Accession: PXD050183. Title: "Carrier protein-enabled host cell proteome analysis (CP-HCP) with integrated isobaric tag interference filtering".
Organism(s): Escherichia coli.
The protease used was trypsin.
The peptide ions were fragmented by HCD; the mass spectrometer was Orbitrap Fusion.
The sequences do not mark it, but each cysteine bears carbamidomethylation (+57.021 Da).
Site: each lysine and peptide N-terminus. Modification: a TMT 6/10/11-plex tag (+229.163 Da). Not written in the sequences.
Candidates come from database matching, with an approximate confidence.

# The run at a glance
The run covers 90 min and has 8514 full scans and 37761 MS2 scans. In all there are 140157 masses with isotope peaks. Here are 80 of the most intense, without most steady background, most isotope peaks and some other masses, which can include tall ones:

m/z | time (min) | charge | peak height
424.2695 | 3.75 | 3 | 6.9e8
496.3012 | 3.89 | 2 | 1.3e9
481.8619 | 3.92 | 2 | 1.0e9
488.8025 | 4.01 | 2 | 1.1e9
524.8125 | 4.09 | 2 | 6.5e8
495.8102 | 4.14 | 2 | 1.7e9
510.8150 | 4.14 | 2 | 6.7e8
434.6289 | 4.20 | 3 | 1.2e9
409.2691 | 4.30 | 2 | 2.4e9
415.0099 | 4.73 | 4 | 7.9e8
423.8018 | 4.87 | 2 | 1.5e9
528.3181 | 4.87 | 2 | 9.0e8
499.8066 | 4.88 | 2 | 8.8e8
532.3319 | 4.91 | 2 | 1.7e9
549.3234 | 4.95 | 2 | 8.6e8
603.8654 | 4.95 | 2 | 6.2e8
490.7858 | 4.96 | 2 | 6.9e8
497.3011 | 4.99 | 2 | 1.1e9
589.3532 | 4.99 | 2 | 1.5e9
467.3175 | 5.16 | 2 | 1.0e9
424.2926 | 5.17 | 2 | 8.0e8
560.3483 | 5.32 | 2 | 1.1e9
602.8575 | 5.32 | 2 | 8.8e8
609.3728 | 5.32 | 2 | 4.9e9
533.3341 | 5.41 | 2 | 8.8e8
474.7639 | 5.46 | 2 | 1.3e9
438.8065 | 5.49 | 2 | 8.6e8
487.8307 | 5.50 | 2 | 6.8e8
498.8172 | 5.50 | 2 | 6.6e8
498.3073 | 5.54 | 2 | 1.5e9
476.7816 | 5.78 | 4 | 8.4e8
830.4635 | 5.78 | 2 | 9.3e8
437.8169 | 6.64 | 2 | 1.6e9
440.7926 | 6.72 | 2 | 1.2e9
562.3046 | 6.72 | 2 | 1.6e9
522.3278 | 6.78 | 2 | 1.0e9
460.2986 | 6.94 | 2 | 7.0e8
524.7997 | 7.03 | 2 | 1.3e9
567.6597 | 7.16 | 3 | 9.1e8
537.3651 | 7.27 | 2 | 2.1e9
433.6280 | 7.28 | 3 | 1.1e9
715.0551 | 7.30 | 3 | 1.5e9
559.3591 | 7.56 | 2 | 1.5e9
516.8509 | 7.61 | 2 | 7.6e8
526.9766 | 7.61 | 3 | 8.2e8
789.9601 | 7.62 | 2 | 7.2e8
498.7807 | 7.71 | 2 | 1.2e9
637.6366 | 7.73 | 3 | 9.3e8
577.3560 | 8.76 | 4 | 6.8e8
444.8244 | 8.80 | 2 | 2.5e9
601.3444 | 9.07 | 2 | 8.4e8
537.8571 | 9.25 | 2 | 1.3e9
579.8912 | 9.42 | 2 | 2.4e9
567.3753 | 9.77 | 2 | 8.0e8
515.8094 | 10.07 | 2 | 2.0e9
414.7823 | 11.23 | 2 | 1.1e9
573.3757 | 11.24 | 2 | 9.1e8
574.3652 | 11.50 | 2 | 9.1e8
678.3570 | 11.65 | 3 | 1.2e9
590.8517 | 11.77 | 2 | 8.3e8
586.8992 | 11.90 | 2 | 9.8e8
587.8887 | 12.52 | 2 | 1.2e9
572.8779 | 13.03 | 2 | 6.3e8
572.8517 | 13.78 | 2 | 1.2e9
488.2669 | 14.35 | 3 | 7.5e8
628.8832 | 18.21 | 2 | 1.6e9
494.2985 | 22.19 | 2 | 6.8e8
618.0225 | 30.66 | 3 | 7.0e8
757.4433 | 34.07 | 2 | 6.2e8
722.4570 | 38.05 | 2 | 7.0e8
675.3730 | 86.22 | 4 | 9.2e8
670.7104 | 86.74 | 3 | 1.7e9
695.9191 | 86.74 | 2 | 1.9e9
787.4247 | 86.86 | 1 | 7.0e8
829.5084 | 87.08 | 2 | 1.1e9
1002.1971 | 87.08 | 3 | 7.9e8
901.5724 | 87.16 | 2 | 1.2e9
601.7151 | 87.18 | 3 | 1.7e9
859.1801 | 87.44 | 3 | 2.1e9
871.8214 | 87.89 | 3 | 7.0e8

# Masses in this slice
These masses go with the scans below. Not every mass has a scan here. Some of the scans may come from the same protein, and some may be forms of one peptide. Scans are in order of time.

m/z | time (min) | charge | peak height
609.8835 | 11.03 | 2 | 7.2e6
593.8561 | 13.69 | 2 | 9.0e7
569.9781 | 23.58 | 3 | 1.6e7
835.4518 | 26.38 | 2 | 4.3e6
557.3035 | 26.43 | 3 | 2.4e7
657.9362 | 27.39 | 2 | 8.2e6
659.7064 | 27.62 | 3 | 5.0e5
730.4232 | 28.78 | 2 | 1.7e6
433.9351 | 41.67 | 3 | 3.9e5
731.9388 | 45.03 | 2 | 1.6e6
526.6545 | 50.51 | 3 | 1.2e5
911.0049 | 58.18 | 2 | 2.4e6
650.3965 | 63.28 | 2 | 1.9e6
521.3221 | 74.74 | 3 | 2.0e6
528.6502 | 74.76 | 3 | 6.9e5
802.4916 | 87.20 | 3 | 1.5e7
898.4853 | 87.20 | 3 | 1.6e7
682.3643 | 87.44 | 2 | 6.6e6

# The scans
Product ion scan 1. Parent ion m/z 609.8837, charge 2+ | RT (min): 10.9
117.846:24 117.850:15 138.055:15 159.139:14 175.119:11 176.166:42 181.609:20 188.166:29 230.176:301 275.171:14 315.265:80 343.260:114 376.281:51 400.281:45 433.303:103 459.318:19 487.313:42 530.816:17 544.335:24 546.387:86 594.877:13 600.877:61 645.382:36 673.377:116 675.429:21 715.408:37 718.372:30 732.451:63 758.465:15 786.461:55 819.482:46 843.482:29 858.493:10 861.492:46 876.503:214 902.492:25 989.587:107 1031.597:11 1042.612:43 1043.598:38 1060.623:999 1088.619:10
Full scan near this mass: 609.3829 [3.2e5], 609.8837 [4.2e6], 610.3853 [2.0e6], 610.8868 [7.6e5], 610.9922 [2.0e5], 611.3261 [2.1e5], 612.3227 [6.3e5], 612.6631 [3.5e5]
Ions assigned: y1 +K 376.281, y2 +G 433.303, y3 +L 546.387, y4 +E 675.429, y5 +G 732.451, y6 +S 819.482, y7 +G 876.503, b1 +L 343.260, b2 +G 400.281, b3 +S 487.313, b4 +G 544.335, b5 +E 673.377, b6 +L 786.461, b7 +G 843.482, y7-H2O 858.493, a1 315.265, a3 459.318, a5 645.382, a6 758.465, p-H2O++ 600.877
Peptide: LGSGELGK (confident, 99%)

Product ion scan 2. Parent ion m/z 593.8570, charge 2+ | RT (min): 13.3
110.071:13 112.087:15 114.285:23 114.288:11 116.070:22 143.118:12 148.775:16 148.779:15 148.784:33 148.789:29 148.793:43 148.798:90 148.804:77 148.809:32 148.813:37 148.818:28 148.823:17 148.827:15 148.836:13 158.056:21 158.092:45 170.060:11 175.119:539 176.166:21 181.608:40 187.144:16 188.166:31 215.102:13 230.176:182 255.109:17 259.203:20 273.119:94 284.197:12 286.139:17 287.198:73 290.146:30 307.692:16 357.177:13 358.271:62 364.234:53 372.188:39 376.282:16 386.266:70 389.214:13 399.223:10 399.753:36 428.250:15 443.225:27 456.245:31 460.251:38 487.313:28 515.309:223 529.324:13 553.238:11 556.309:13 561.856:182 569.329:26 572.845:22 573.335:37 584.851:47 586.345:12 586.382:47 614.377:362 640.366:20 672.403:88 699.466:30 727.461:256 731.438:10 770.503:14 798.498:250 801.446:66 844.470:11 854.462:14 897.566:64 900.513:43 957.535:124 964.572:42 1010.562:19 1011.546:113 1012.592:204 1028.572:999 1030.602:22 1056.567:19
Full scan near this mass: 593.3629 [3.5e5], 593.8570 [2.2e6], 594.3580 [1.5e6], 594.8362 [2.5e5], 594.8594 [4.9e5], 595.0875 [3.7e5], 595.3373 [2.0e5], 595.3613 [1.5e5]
Ions assigned: y1 +R 175.119, y2 +D 290.146, y3 +V 389.214, y4 +A 460.251, y5 +I 573.335, y6 +V 672.403, y7 +E 801.446, y8 +V 900.513, b2 +GV 386.266, b3 +E 515.309, b4 +V 614.377, b5 +I 727.461, b6 +A 798.498, b7 +V 897.566, b8 +D 1012.592, y1-NH3 158.092, y2-NH3 273.119, y3-NH3 372.188, y4-NH3 443.225, y5-NH3 556.309, a3 487.313, p-H2O++ 584.851, VD internal 215.102, VIA internal 284.197, AVD internal 286.139, IAVD internal 399.223, immonium R-NH3 112.087
Peptide: GVEVIAVDR (confident, 99%)

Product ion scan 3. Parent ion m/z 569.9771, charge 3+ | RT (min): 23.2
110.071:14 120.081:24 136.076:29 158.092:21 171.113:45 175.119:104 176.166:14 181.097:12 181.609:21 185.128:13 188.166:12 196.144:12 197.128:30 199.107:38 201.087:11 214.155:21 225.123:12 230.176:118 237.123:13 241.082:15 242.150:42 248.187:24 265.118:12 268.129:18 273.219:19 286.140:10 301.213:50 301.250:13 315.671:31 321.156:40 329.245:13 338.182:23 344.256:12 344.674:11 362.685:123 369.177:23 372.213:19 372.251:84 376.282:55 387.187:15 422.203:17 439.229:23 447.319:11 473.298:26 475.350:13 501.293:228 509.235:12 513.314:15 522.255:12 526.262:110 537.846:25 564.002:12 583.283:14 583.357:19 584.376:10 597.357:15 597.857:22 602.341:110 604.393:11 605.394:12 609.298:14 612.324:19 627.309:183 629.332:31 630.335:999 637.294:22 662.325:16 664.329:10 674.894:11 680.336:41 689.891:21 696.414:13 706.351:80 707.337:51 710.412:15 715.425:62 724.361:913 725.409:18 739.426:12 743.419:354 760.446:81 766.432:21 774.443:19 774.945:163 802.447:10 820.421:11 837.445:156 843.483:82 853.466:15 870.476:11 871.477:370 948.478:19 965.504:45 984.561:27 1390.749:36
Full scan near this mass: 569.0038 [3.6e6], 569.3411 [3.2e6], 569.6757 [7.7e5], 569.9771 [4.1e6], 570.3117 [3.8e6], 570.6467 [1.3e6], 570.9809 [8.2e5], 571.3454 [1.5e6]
Ions assigned: y1 +R 175.119, y2 +Y 338.182, y3 +T 439.229, y4 +S 526.262, y5 +T 627.309, y6 +P 724.361, y6++ 362.685, y7 +L 837.445, y8 +Q 965.504, b4 630.335, b5 +L 743.419, b6 +Q 871.477, b7 +L 984.561, y1-NH3 158.092, y2-NH3 321.156, y3-NH3 422.203, y4-NH3 509.235, y5-H2O 609.298, y6-H2O 706.351, y6-NH3 707.337, y7-NH3 820.421, y8-NH3 948.478, b4-H2O 612.324, b5-H2O 725.409, b6-H2O 853.466, a6 843.483, PT-CO internal 171.113, PT-H2O internal 181.097, PT internal 199.107, AE internal 201.087, LQ-CO internal 214.155, TY-CO internal 237.123, LQ internal 242.150, TY internal 265.118, PTS-H2O internal 268.129, PTS internal 286.140, PTST internal 387.187, immonium Y 136.076
Peptide: AAEELQLPTSTYR (confident, 99%)

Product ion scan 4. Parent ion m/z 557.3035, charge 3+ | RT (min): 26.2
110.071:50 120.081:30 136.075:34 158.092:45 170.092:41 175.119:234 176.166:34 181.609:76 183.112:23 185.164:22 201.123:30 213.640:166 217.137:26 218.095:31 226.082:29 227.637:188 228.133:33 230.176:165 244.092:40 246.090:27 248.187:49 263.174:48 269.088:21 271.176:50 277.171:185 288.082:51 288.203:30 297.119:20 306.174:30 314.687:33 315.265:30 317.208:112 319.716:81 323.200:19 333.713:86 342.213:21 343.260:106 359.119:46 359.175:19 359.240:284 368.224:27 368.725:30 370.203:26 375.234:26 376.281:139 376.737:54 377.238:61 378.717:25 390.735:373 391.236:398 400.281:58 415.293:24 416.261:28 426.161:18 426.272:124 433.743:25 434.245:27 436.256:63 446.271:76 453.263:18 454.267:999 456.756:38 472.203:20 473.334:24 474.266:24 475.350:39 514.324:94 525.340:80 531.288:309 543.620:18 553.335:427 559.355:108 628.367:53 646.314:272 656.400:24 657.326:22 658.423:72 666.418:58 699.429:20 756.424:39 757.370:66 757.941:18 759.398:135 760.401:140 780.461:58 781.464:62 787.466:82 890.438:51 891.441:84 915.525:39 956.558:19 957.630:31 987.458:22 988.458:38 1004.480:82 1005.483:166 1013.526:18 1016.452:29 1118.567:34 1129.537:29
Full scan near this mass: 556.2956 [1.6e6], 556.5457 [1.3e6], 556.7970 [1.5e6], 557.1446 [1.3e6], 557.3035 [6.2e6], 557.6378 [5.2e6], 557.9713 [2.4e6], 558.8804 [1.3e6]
Ions assigned: y1 +R 175.119, y2 +L 288.203, y3 +A 359.240, y4 +D 474.266, y5 +G 531.288, y6 +D 646.314, y7 +L 759.398, y8 +M 890.438, y9 +N 1004.480, b1 +S 317.208, b2 +H 454.267, b2++ 227.637, b3 +V 553.335, b3++ 277.171, b4 +I 666.418, b4++ 333.713, b5 +N 780.461, b5++ 390.735, y1-NH3 158.092, y2-NH3 271.176, y3-NH3 342.213, y9-NH3 987.458, b2-H2O 436.256, a2 426.272, a3 525.340, NM-CO internal 218.095, IN internal 228.133, GDA internal 244.092, NM internal 246.090, DGD internal 288.082, DGDA internal 359.119, INM internal 359.175, immonium H 110.071
Peptide: SHVINMLDGDALR (confident, 99%)

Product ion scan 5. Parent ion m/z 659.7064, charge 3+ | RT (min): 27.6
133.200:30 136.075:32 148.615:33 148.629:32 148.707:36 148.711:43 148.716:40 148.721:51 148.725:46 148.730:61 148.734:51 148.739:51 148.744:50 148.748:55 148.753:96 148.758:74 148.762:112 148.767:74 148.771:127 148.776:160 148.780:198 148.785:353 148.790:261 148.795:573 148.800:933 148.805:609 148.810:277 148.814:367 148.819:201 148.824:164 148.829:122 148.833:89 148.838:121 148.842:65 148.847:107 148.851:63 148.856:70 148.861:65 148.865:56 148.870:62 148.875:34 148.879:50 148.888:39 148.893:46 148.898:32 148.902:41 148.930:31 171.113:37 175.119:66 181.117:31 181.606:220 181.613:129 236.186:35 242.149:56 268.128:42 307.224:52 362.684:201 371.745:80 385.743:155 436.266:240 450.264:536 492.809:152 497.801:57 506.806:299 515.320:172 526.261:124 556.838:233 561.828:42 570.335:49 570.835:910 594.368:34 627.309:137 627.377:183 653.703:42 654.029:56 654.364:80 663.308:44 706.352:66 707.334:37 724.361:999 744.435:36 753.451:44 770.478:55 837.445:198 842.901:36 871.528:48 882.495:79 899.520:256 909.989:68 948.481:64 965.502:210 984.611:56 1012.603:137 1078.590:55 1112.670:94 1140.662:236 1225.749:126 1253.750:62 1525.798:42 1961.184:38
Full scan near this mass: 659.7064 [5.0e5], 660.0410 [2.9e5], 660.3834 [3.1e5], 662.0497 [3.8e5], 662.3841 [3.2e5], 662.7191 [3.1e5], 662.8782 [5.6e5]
Relative to scan 3, this peptide measures about 269.19 Da heavier. Shared peaks include scan 3's y1, y4, y5, y6, y6++, y7 and y8. Shifted by that mass: scan 3's b4 to 899.520 (b6 here), b5 to 1012.603 (b7 here), b6 to 1140.662 (b8 here), b7 to 1253.750 (b9 here).
Ions assigned: y1 +R 175.119, y4 +STY 526.261, y5 +T 627.309, y6 +P 724.361, y6++ 362.684, y7 +L 837.445, y8 +Q 965.502, y9 +L 1078.590, b5 770.478, b5++ 385.743, b6 +E 899.520, b6++ 450.264, b7 +L 1012.603, b7++ 506.806, b8 +Q 1140.662, b8++ 570.835, b9 +L 1253.750, b9++ 627.377, y6-H2O 706.352, y6-NH3 707.334, y8-NH3 948.481, b5-NH3 753.451, b6-NH3 882.495, b7-H2O++ 497.801, b8-H2O++ 561.828, a6 871.528, a7 984.611, a8 1112.670, a9 1225.749, p-H2O+++ 653.703, p-NH3+++ 654.029, immonium Y 136.075, p-NH3+++ iso1 654.364
Peptide: RLAAEELQLPTSTYR (confident, 99%)

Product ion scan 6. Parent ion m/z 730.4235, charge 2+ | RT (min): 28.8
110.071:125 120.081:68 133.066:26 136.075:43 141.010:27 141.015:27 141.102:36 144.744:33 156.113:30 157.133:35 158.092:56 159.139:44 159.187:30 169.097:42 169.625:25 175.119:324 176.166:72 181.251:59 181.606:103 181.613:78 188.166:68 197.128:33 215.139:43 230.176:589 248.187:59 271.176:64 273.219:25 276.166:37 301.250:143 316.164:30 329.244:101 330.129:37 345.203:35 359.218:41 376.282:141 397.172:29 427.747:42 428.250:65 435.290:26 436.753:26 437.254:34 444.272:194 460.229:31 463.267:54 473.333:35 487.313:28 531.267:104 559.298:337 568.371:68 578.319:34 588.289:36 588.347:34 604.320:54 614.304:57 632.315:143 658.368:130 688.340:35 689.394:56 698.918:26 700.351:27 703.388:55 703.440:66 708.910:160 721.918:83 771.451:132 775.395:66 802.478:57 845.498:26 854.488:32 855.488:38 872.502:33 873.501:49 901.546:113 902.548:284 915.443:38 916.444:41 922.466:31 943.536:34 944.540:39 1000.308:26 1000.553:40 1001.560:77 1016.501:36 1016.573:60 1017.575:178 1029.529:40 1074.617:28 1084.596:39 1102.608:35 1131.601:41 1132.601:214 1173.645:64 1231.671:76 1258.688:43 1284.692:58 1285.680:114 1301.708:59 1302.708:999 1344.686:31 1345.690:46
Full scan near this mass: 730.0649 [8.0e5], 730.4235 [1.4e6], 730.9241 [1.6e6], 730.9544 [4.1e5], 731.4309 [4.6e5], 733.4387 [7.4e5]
Ions assigned: y1 +R 175.119, y6 588.347, y7 +T 689.394, y7++ 345.203, y8 +I 802.478, y9 +V 901.546, y10 +D 1016.573, y11 +D 1131.601, b1 +V 329.244, b2 +D 444.272, b3 +D 559.298, b4 +V 658.368, b5 +I 771.451, b6 +T 872.502, b7 +A 943.536, b8 +G 1000.553, y1-NH3 158.092, y2-NH3 271.176, b6-H2O 854.488, a1 301.250, p-NH3++ 721.918, DDV internal 330.129, b7 iso1 944.540
Peptide: VDDVITAGTAIR (confident, 99%)

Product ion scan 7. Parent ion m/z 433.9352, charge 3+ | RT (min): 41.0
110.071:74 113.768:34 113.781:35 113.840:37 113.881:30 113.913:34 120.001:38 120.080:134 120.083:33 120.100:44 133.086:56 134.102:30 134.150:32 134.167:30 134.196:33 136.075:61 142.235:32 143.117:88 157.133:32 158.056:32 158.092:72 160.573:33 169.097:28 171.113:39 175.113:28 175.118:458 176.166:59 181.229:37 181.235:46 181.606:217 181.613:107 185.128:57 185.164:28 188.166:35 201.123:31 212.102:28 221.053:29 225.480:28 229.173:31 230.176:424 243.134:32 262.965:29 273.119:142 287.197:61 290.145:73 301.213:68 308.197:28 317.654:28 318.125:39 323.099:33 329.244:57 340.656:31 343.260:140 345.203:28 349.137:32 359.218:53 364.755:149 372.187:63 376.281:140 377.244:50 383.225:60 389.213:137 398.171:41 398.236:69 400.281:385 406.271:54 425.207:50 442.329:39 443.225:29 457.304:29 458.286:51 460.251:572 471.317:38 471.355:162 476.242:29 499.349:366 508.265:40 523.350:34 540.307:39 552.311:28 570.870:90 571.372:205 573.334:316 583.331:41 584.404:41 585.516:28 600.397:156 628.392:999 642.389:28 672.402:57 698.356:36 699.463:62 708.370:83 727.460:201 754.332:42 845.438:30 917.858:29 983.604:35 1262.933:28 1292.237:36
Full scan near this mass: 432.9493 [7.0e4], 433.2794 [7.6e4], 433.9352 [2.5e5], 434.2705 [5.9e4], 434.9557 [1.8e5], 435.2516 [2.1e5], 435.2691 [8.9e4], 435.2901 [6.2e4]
Against scan 2, the neutral mass is about 113.08 Da heavier. Shared peaks include scan 2's y1, y2, y3, y4, y5 and y6. Shifted by that mass: that scan's b3 to 628.392 (b4 here), b4 to 727.460 (b5 here).
Ions assigned: y1 +R 175.118, y2 +D 290.145, y3 +V 389.213, y4 +A 460.251, y5 +I 573.334, y6 +V 672.402, b4 628.392, b5 +V 727.460, y1-NH3 158.092, y2-NH3 273.119, y3-NH3 372.187, y4-NH3 443.225, a5 699.463, AV-CO internal 143.117, IA-CO internal 157.133, AV internal 171.113, IA internal 185.128
Peptide: LGVEVIAVDR (confident, 99%)

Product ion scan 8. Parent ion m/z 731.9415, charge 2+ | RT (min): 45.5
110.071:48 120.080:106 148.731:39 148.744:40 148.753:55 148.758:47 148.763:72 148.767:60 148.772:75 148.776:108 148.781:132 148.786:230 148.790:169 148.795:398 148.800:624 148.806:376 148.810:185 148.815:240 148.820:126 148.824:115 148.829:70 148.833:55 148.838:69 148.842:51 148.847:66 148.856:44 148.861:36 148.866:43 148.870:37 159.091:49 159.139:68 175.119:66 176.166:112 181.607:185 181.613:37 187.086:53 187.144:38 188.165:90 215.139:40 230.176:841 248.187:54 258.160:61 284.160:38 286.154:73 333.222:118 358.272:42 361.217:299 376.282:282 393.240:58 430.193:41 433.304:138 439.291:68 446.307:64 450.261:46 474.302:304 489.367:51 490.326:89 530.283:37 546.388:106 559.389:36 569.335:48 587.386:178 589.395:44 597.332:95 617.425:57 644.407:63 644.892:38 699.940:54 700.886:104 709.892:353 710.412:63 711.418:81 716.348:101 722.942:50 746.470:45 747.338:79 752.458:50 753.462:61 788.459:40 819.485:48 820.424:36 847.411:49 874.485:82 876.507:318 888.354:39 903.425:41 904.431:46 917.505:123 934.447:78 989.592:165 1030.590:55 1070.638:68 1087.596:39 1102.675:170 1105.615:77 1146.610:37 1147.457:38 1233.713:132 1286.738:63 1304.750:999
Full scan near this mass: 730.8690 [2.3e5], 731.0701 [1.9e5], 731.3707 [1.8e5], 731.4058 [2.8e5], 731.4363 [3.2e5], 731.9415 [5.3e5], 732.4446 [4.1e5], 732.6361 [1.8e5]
Against scan 1, the neutral mass is about 244.12 Da heavier. Shared peaks include scan 1's y1, y2, y3, y6 and y7. Moved by the same mass: that scan's b1 to 587.386 (b3 here), b2 to 644.407 (b4 here), b4 to 788.459 (b6 here), b5 to 917.505 (b7 here), b6 to 1030.590 (b8 here).
Ions assigned: y1 +K 376.282, y2 +G 433.304, y3 +L 546.388, y6 +SGE 819.485, y7 +G 876.507, y8 +L 989.592, y9 +L 1102.675, b1 +M 361.217, b2 +L 474.302, b3 +L 587.386, b4 +G 644.407, b6 +SG 788.459, b7 +E 917.505, b8 +L 1030.590, b9 +G 1087.596, a1 333.222, a2 446.307, a3 559.389, p-H2O++ 722.942
Peptide: MLLGSGELGK (confident, 99%)

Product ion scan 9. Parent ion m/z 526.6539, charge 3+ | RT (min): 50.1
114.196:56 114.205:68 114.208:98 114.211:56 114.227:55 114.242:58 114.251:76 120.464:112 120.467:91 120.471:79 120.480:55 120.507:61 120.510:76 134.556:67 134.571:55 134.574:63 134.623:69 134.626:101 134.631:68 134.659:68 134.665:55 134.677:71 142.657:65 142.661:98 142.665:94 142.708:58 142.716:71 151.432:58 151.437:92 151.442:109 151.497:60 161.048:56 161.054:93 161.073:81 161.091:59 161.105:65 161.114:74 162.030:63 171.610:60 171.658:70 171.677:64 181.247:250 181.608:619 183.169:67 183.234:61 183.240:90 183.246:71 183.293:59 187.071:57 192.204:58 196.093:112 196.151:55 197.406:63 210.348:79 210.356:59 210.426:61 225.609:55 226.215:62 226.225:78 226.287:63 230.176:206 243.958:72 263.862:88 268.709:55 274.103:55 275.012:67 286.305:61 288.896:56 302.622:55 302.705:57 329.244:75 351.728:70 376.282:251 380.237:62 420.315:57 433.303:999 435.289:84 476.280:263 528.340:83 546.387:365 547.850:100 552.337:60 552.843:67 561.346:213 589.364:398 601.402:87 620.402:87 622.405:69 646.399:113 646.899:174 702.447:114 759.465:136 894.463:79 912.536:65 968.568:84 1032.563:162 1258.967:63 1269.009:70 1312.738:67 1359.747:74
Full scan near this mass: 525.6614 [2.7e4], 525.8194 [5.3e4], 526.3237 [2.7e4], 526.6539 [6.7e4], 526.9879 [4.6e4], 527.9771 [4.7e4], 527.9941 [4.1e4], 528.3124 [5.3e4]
Relative to scan 8, the neutral mass is about 115.07 Da heavier. The peaks in common include that scan's y1, y2 and y3. Moved by the same mass: scan 8's b1 to 476.280 (b2 here), b2 to 589.364 (b3 here), b3 to 702.447 (b4 here), b4 to 759.465 (b5 here), b7 to 1032.563 (b8 here).
Ions assigned: y1 +K 376.282, y2 +G 433.303, y3 +L 546.387, b1 +V 329.244, b2 +M[+15.9949] 476.280, b3 +L 589.364, b4 +L 702.447, b5 +G 759.465, b8 +SGE 1032.563, b8-CH4SO 968.568
Peptide: VM[+15.9949]LLGSGELGK (confident, 99%)

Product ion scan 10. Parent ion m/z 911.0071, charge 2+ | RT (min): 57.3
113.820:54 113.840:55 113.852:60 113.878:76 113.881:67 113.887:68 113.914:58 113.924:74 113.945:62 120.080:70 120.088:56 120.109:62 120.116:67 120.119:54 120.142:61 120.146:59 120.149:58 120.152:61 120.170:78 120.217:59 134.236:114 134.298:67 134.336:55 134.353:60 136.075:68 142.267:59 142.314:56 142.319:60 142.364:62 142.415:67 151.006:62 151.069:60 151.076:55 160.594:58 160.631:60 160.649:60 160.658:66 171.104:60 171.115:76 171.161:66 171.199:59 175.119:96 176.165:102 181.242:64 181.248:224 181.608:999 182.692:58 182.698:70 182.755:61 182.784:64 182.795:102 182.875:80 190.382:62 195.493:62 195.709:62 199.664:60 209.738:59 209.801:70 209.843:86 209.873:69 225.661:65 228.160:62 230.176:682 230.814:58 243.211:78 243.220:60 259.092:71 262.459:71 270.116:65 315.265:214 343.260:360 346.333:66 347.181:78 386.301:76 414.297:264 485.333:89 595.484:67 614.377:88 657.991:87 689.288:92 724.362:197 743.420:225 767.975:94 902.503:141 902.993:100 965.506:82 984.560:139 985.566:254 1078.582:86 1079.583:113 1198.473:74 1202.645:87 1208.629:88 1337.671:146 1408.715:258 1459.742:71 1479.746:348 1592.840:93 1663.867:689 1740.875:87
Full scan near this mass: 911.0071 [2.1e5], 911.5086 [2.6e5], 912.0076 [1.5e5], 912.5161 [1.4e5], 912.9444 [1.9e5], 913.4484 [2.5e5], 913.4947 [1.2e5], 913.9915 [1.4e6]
Relative to scan 3, the neutral mass is about 113.09 Da heavier. Shared peaks include that scan's y1, y6 and y8. Shifted by that mass: scan 3's b4 to 743.420 (b5 here), b6 to 984.560 (b7 here).
Ions assigned: y1 +R 175.119, y6 724.362, y8 +QL 965.506, y9 +L 1078.582, b1 +L 343.260, b2 +A 414.297, b3 +A 485.333, b4 +E 614.377, b5 +E 743.420, b7 +LQ 984.560, a1 315.265, a2 386.301, p-NH3++ 902.503, immonium Y 136.075, y9 iso1 1079.583
Peptide: LAAEELQLPTSTYR (confident, 99%)

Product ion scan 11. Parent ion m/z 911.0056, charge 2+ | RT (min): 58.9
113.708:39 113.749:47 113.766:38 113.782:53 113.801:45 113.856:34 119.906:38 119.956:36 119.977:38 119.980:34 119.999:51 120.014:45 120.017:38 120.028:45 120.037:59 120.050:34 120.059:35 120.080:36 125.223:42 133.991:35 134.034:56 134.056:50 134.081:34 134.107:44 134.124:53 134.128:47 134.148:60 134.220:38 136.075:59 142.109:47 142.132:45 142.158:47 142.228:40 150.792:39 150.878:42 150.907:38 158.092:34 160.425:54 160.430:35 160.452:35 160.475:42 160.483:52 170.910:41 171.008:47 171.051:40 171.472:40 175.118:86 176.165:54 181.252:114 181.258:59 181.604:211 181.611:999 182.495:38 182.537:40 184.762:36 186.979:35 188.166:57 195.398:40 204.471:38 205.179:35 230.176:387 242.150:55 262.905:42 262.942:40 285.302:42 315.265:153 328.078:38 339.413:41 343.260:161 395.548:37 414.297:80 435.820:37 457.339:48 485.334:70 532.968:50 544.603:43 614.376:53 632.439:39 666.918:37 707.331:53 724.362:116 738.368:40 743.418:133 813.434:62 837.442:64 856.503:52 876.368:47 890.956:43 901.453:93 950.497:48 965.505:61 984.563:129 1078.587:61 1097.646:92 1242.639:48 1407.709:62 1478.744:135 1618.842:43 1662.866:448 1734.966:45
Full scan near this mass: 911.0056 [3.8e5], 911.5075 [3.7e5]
The same precursor as scan 10, but 2 min later. The peaks in common include scan 10's b3, b4, b5, b7, y1, y6, y8 and y9.
Ions assigned: y1 +R 175.118, y6 724.362, y7 +L 837.442, y8 +Q 965.505, y9 +L 1078.587, y12 +AEE 1407.709, y13 +A 1478.744, b1 +L 343.260, b2 +A 414.297, b3 +A 485.334, b4 +E 614.376, b5 +E 743.418, b6 +L 856.503, b7 +Q 984.563, b8 +L 1097.646, y1-NH3 158.092, y6-NH3 707.331, a1 315.265, a3 457.339, immonium Y 136.075
Peptide: LAAEELQLPTSTYR (confident, 99%)

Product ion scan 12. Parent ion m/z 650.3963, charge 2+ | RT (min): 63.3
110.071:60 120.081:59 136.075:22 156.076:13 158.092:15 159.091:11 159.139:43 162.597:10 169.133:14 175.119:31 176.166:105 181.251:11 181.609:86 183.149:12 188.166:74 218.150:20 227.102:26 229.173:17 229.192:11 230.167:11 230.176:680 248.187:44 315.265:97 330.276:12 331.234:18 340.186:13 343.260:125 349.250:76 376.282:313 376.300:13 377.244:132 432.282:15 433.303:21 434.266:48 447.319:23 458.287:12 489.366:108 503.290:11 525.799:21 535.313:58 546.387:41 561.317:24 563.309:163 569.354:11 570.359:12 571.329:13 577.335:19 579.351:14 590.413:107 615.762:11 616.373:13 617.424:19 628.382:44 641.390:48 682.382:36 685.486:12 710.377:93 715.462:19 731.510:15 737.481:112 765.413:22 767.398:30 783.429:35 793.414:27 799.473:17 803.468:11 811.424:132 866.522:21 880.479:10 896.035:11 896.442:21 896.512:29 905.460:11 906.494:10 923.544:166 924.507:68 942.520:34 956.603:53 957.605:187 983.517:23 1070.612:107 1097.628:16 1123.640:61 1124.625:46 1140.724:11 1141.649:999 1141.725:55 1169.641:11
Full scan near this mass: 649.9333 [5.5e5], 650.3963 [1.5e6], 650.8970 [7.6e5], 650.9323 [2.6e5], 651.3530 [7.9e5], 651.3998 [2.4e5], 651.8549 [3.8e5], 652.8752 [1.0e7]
Ions assigned: y1 +K 376.282, y2 +L 489.366, y3 +T 590.413, y4 +F 737.481, y5 +E 866.522, y6 +G 923.544, b1 +F 377.244, b2 +G 434.266, b3 +E 563.309, b4 +F 710.377, b5 +T 811.424, b6 +L 924.507, b5-H2O 793.414, b6-H2O 906.494, a1 349.250, a3 535.313, a4 682.382, a5 783.429, a6 896.512, p-H2O++ 641.390, immonium F 120.081
Peptide: FGEFTLK (confident, 99%)

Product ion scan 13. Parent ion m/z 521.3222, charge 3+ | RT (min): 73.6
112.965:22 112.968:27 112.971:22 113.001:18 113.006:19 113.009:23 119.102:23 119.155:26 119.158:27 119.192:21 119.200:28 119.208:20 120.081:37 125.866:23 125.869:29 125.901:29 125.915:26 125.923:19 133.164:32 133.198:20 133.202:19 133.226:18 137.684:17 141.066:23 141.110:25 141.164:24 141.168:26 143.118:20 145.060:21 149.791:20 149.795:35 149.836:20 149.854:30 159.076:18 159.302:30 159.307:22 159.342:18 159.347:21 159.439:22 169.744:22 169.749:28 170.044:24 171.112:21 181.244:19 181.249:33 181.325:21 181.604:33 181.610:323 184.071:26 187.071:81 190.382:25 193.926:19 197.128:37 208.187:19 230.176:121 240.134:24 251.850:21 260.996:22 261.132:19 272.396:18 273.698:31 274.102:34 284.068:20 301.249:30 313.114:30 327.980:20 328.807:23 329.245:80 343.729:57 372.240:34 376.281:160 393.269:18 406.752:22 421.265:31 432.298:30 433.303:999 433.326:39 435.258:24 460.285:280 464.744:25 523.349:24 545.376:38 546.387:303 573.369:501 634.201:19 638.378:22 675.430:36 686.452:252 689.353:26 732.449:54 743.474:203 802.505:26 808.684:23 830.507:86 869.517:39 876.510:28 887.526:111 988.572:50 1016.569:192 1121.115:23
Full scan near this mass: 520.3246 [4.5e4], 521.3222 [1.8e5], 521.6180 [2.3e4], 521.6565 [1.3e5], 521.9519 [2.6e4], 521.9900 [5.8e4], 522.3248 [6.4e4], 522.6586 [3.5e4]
Compared with scan 9, this peptide measures about 16.00 Da lighter. The peaks in common include scan 9's b1, y1, y2 and y3. Shifted by that mass: that scan's b2 to 460.285, b3 to 573.369, b4 to 686.452, b5 to 743.474, b8 to 1016.569.
Ions assigned: y1 +K 376.281, y2 +G 433.303, y3 +L 546.387, y3++ 273.698, y4 +E 675.430, y5 +G 732.449, y7 +GS 876.510, b1 +V 329.245, b2 +M 460.285, b3 +L 573.369, b4 +L 686.452, b5 +G 743.474, b6 +S 830.507, b7 +G 887.526, b8 +E 1016.569, b7-H2O 869.517, a1 301.249, a3 545.376, LG-CO internal 143.118, LG internal 171.112
Peptide: VMLLGSGELGK (confident, 99%)

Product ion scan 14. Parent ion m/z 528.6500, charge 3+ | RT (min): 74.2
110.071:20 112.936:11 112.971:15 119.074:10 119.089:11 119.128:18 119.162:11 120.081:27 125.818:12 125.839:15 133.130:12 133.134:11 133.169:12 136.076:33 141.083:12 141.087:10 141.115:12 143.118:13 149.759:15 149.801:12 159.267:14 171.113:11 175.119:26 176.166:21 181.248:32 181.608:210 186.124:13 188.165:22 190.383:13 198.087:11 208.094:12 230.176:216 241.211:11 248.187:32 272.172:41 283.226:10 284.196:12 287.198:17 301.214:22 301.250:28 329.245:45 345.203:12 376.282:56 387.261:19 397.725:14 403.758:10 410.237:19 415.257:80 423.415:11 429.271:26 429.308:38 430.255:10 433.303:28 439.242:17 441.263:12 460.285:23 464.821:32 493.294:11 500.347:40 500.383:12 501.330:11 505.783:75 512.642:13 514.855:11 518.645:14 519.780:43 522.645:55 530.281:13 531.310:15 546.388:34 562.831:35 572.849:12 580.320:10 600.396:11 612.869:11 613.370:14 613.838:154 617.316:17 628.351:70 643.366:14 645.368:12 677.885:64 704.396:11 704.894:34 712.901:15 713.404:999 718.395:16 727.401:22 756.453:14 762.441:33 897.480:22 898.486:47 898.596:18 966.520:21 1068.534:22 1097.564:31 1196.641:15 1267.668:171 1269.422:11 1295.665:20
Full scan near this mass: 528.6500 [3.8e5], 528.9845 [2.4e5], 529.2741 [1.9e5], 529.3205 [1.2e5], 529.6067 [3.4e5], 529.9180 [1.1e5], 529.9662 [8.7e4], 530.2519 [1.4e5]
Ions assigned: y1 +K 376.282, y2 +G 433.303, y3 +L 546.388, y7 898.486, y9++ +LL 562.831, y10++ +M 628.351, b1 +V 329.245, b2 +M 460.285, a1 301.250, p-H2O+++ 522.645
Peptide: VMLLGSGELGK with a sodium ion in place of a proton (+21.982 Da); the site is not settled (possible, 40%)

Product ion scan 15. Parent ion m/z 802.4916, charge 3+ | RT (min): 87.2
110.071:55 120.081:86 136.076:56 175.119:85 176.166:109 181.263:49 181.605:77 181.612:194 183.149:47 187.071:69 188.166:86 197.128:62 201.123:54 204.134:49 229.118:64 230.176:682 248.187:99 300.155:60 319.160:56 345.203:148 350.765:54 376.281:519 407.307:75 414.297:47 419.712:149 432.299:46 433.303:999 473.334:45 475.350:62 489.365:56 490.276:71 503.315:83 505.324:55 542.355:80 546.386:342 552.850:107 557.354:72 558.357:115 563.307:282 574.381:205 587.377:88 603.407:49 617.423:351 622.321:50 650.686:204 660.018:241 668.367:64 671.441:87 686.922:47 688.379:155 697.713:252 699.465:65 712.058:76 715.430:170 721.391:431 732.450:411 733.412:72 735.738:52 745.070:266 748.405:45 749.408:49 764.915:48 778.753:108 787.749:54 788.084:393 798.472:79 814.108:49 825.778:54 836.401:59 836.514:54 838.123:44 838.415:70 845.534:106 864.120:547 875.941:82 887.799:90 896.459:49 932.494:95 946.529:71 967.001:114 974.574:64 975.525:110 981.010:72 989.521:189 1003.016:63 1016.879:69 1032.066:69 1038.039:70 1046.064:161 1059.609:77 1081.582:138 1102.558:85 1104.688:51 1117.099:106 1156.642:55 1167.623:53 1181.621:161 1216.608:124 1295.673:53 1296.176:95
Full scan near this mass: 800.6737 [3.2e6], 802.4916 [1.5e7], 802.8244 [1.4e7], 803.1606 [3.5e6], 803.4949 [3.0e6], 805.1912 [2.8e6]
Ions assigned: -
Peptide: no peptide assigned

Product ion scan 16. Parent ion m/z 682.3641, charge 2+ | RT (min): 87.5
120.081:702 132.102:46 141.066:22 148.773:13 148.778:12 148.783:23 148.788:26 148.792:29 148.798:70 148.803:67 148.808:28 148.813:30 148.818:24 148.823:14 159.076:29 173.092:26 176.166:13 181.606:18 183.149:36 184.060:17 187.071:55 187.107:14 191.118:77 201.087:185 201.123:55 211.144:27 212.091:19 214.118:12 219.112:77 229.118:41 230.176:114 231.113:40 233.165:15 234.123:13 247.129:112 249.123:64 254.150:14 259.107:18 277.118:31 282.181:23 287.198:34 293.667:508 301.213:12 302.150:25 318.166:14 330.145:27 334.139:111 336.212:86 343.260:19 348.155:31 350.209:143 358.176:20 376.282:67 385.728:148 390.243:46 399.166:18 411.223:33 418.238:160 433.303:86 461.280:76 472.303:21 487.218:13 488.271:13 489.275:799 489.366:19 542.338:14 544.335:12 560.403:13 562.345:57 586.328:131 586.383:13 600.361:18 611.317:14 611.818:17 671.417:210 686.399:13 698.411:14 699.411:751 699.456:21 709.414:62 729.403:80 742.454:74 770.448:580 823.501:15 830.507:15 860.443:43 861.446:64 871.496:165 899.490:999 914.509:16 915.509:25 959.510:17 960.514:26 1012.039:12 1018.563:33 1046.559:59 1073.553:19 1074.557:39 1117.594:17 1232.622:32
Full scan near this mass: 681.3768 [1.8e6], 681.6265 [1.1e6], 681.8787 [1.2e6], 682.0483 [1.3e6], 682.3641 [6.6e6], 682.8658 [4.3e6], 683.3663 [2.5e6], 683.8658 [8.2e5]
Ions assigned: y1 +L 132.102, y2 +D 247.129, y3 +A 318.166, b2 +GM 418.238, b3 +A 489.275, b4 +P 586.328, b5 +I 699.411, b6 +A 770.448, b7 +E 899.490, b8 +F 1046.559, b9 +A 1117.594, b10 +D 1232.622, y2-H2O 229.118, a2 390.243, a3 461.280, a5 671.417, a6 742.454, a7 871.496, a8 1018.563, AD-CO internal 159.076, AE-CO internal 173.092, PI-CO internal 183.149, AD internal 187.071, FA-CO internal 191.118, AE internal 201.087, PI internal 211.144, FA internal 219.112, EF-CO internal 249.123, EF-H2O internal 259.107, EF internal 277.118, API internal 282.181, AEF-H2O internal 330.145, FAD internal 334.139, AEF internal 348.155, PIAE internal 411.223, immonium F 120.081
Peptide: GMAPIAEFADL (confident, 99%)

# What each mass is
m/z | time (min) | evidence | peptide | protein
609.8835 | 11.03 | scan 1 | LGSGELGK | purT
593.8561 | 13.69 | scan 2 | GVEVIAVDR | purT
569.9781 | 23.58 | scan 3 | AAEELQLPTSTYR | purT
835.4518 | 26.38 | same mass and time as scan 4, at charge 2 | SHVINMLDGDALR | purT
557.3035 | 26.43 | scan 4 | SHVINMLDGDALR | purT
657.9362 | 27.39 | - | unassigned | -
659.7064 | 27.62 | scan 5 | RLAAEELQLPTSTYR | purT
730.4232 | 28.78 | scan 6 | VDDVITAGTAIR | pyrE
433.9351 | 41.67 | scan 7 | LGVEVIAVDR | purT
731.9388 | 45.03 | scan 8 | MLLGSGELGK | purT
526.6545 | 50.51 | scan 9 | VM[+15.9949]LLGSGELGK | purT
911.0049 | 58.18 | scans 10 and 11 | LAAEELQLPTSTYR | purT
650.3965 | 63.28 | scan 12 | FGEFTLK | pyrE
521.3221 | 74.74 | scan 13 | VMLLGSGELGK | purT
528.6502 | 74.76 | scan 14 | VMLLGSGELGK, carrying a sodium ion in place of a proton (+21.982 Da) at an undetermined site (only a guess) | purT, if the peptide is right
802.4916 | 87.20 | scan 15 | unassigned | -
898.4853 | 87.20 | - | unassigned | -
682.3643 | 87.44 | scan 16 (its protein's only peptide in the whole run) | GMAPIAEFADL | ycdX (rests on one peptide)

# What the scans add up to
- Scans 1, 2, 3, 4, 5, 7, 8, 9, 10, 11 and 13: 9 peptides of Formate-dependent phosphoribosylglycinamide formyltransferase (purT, P33221). These scans cover residues 15-25, 34-43, 56-68 and 119-133 of its 392 residues. Scan 14 may belong here too.
- Scans 6 and 12: 2 peptides of Orotate phosphoribosyltransferase (pyrE, Q8XD99). These scans cover residues 20-26 and 123-134 of its 213 residues.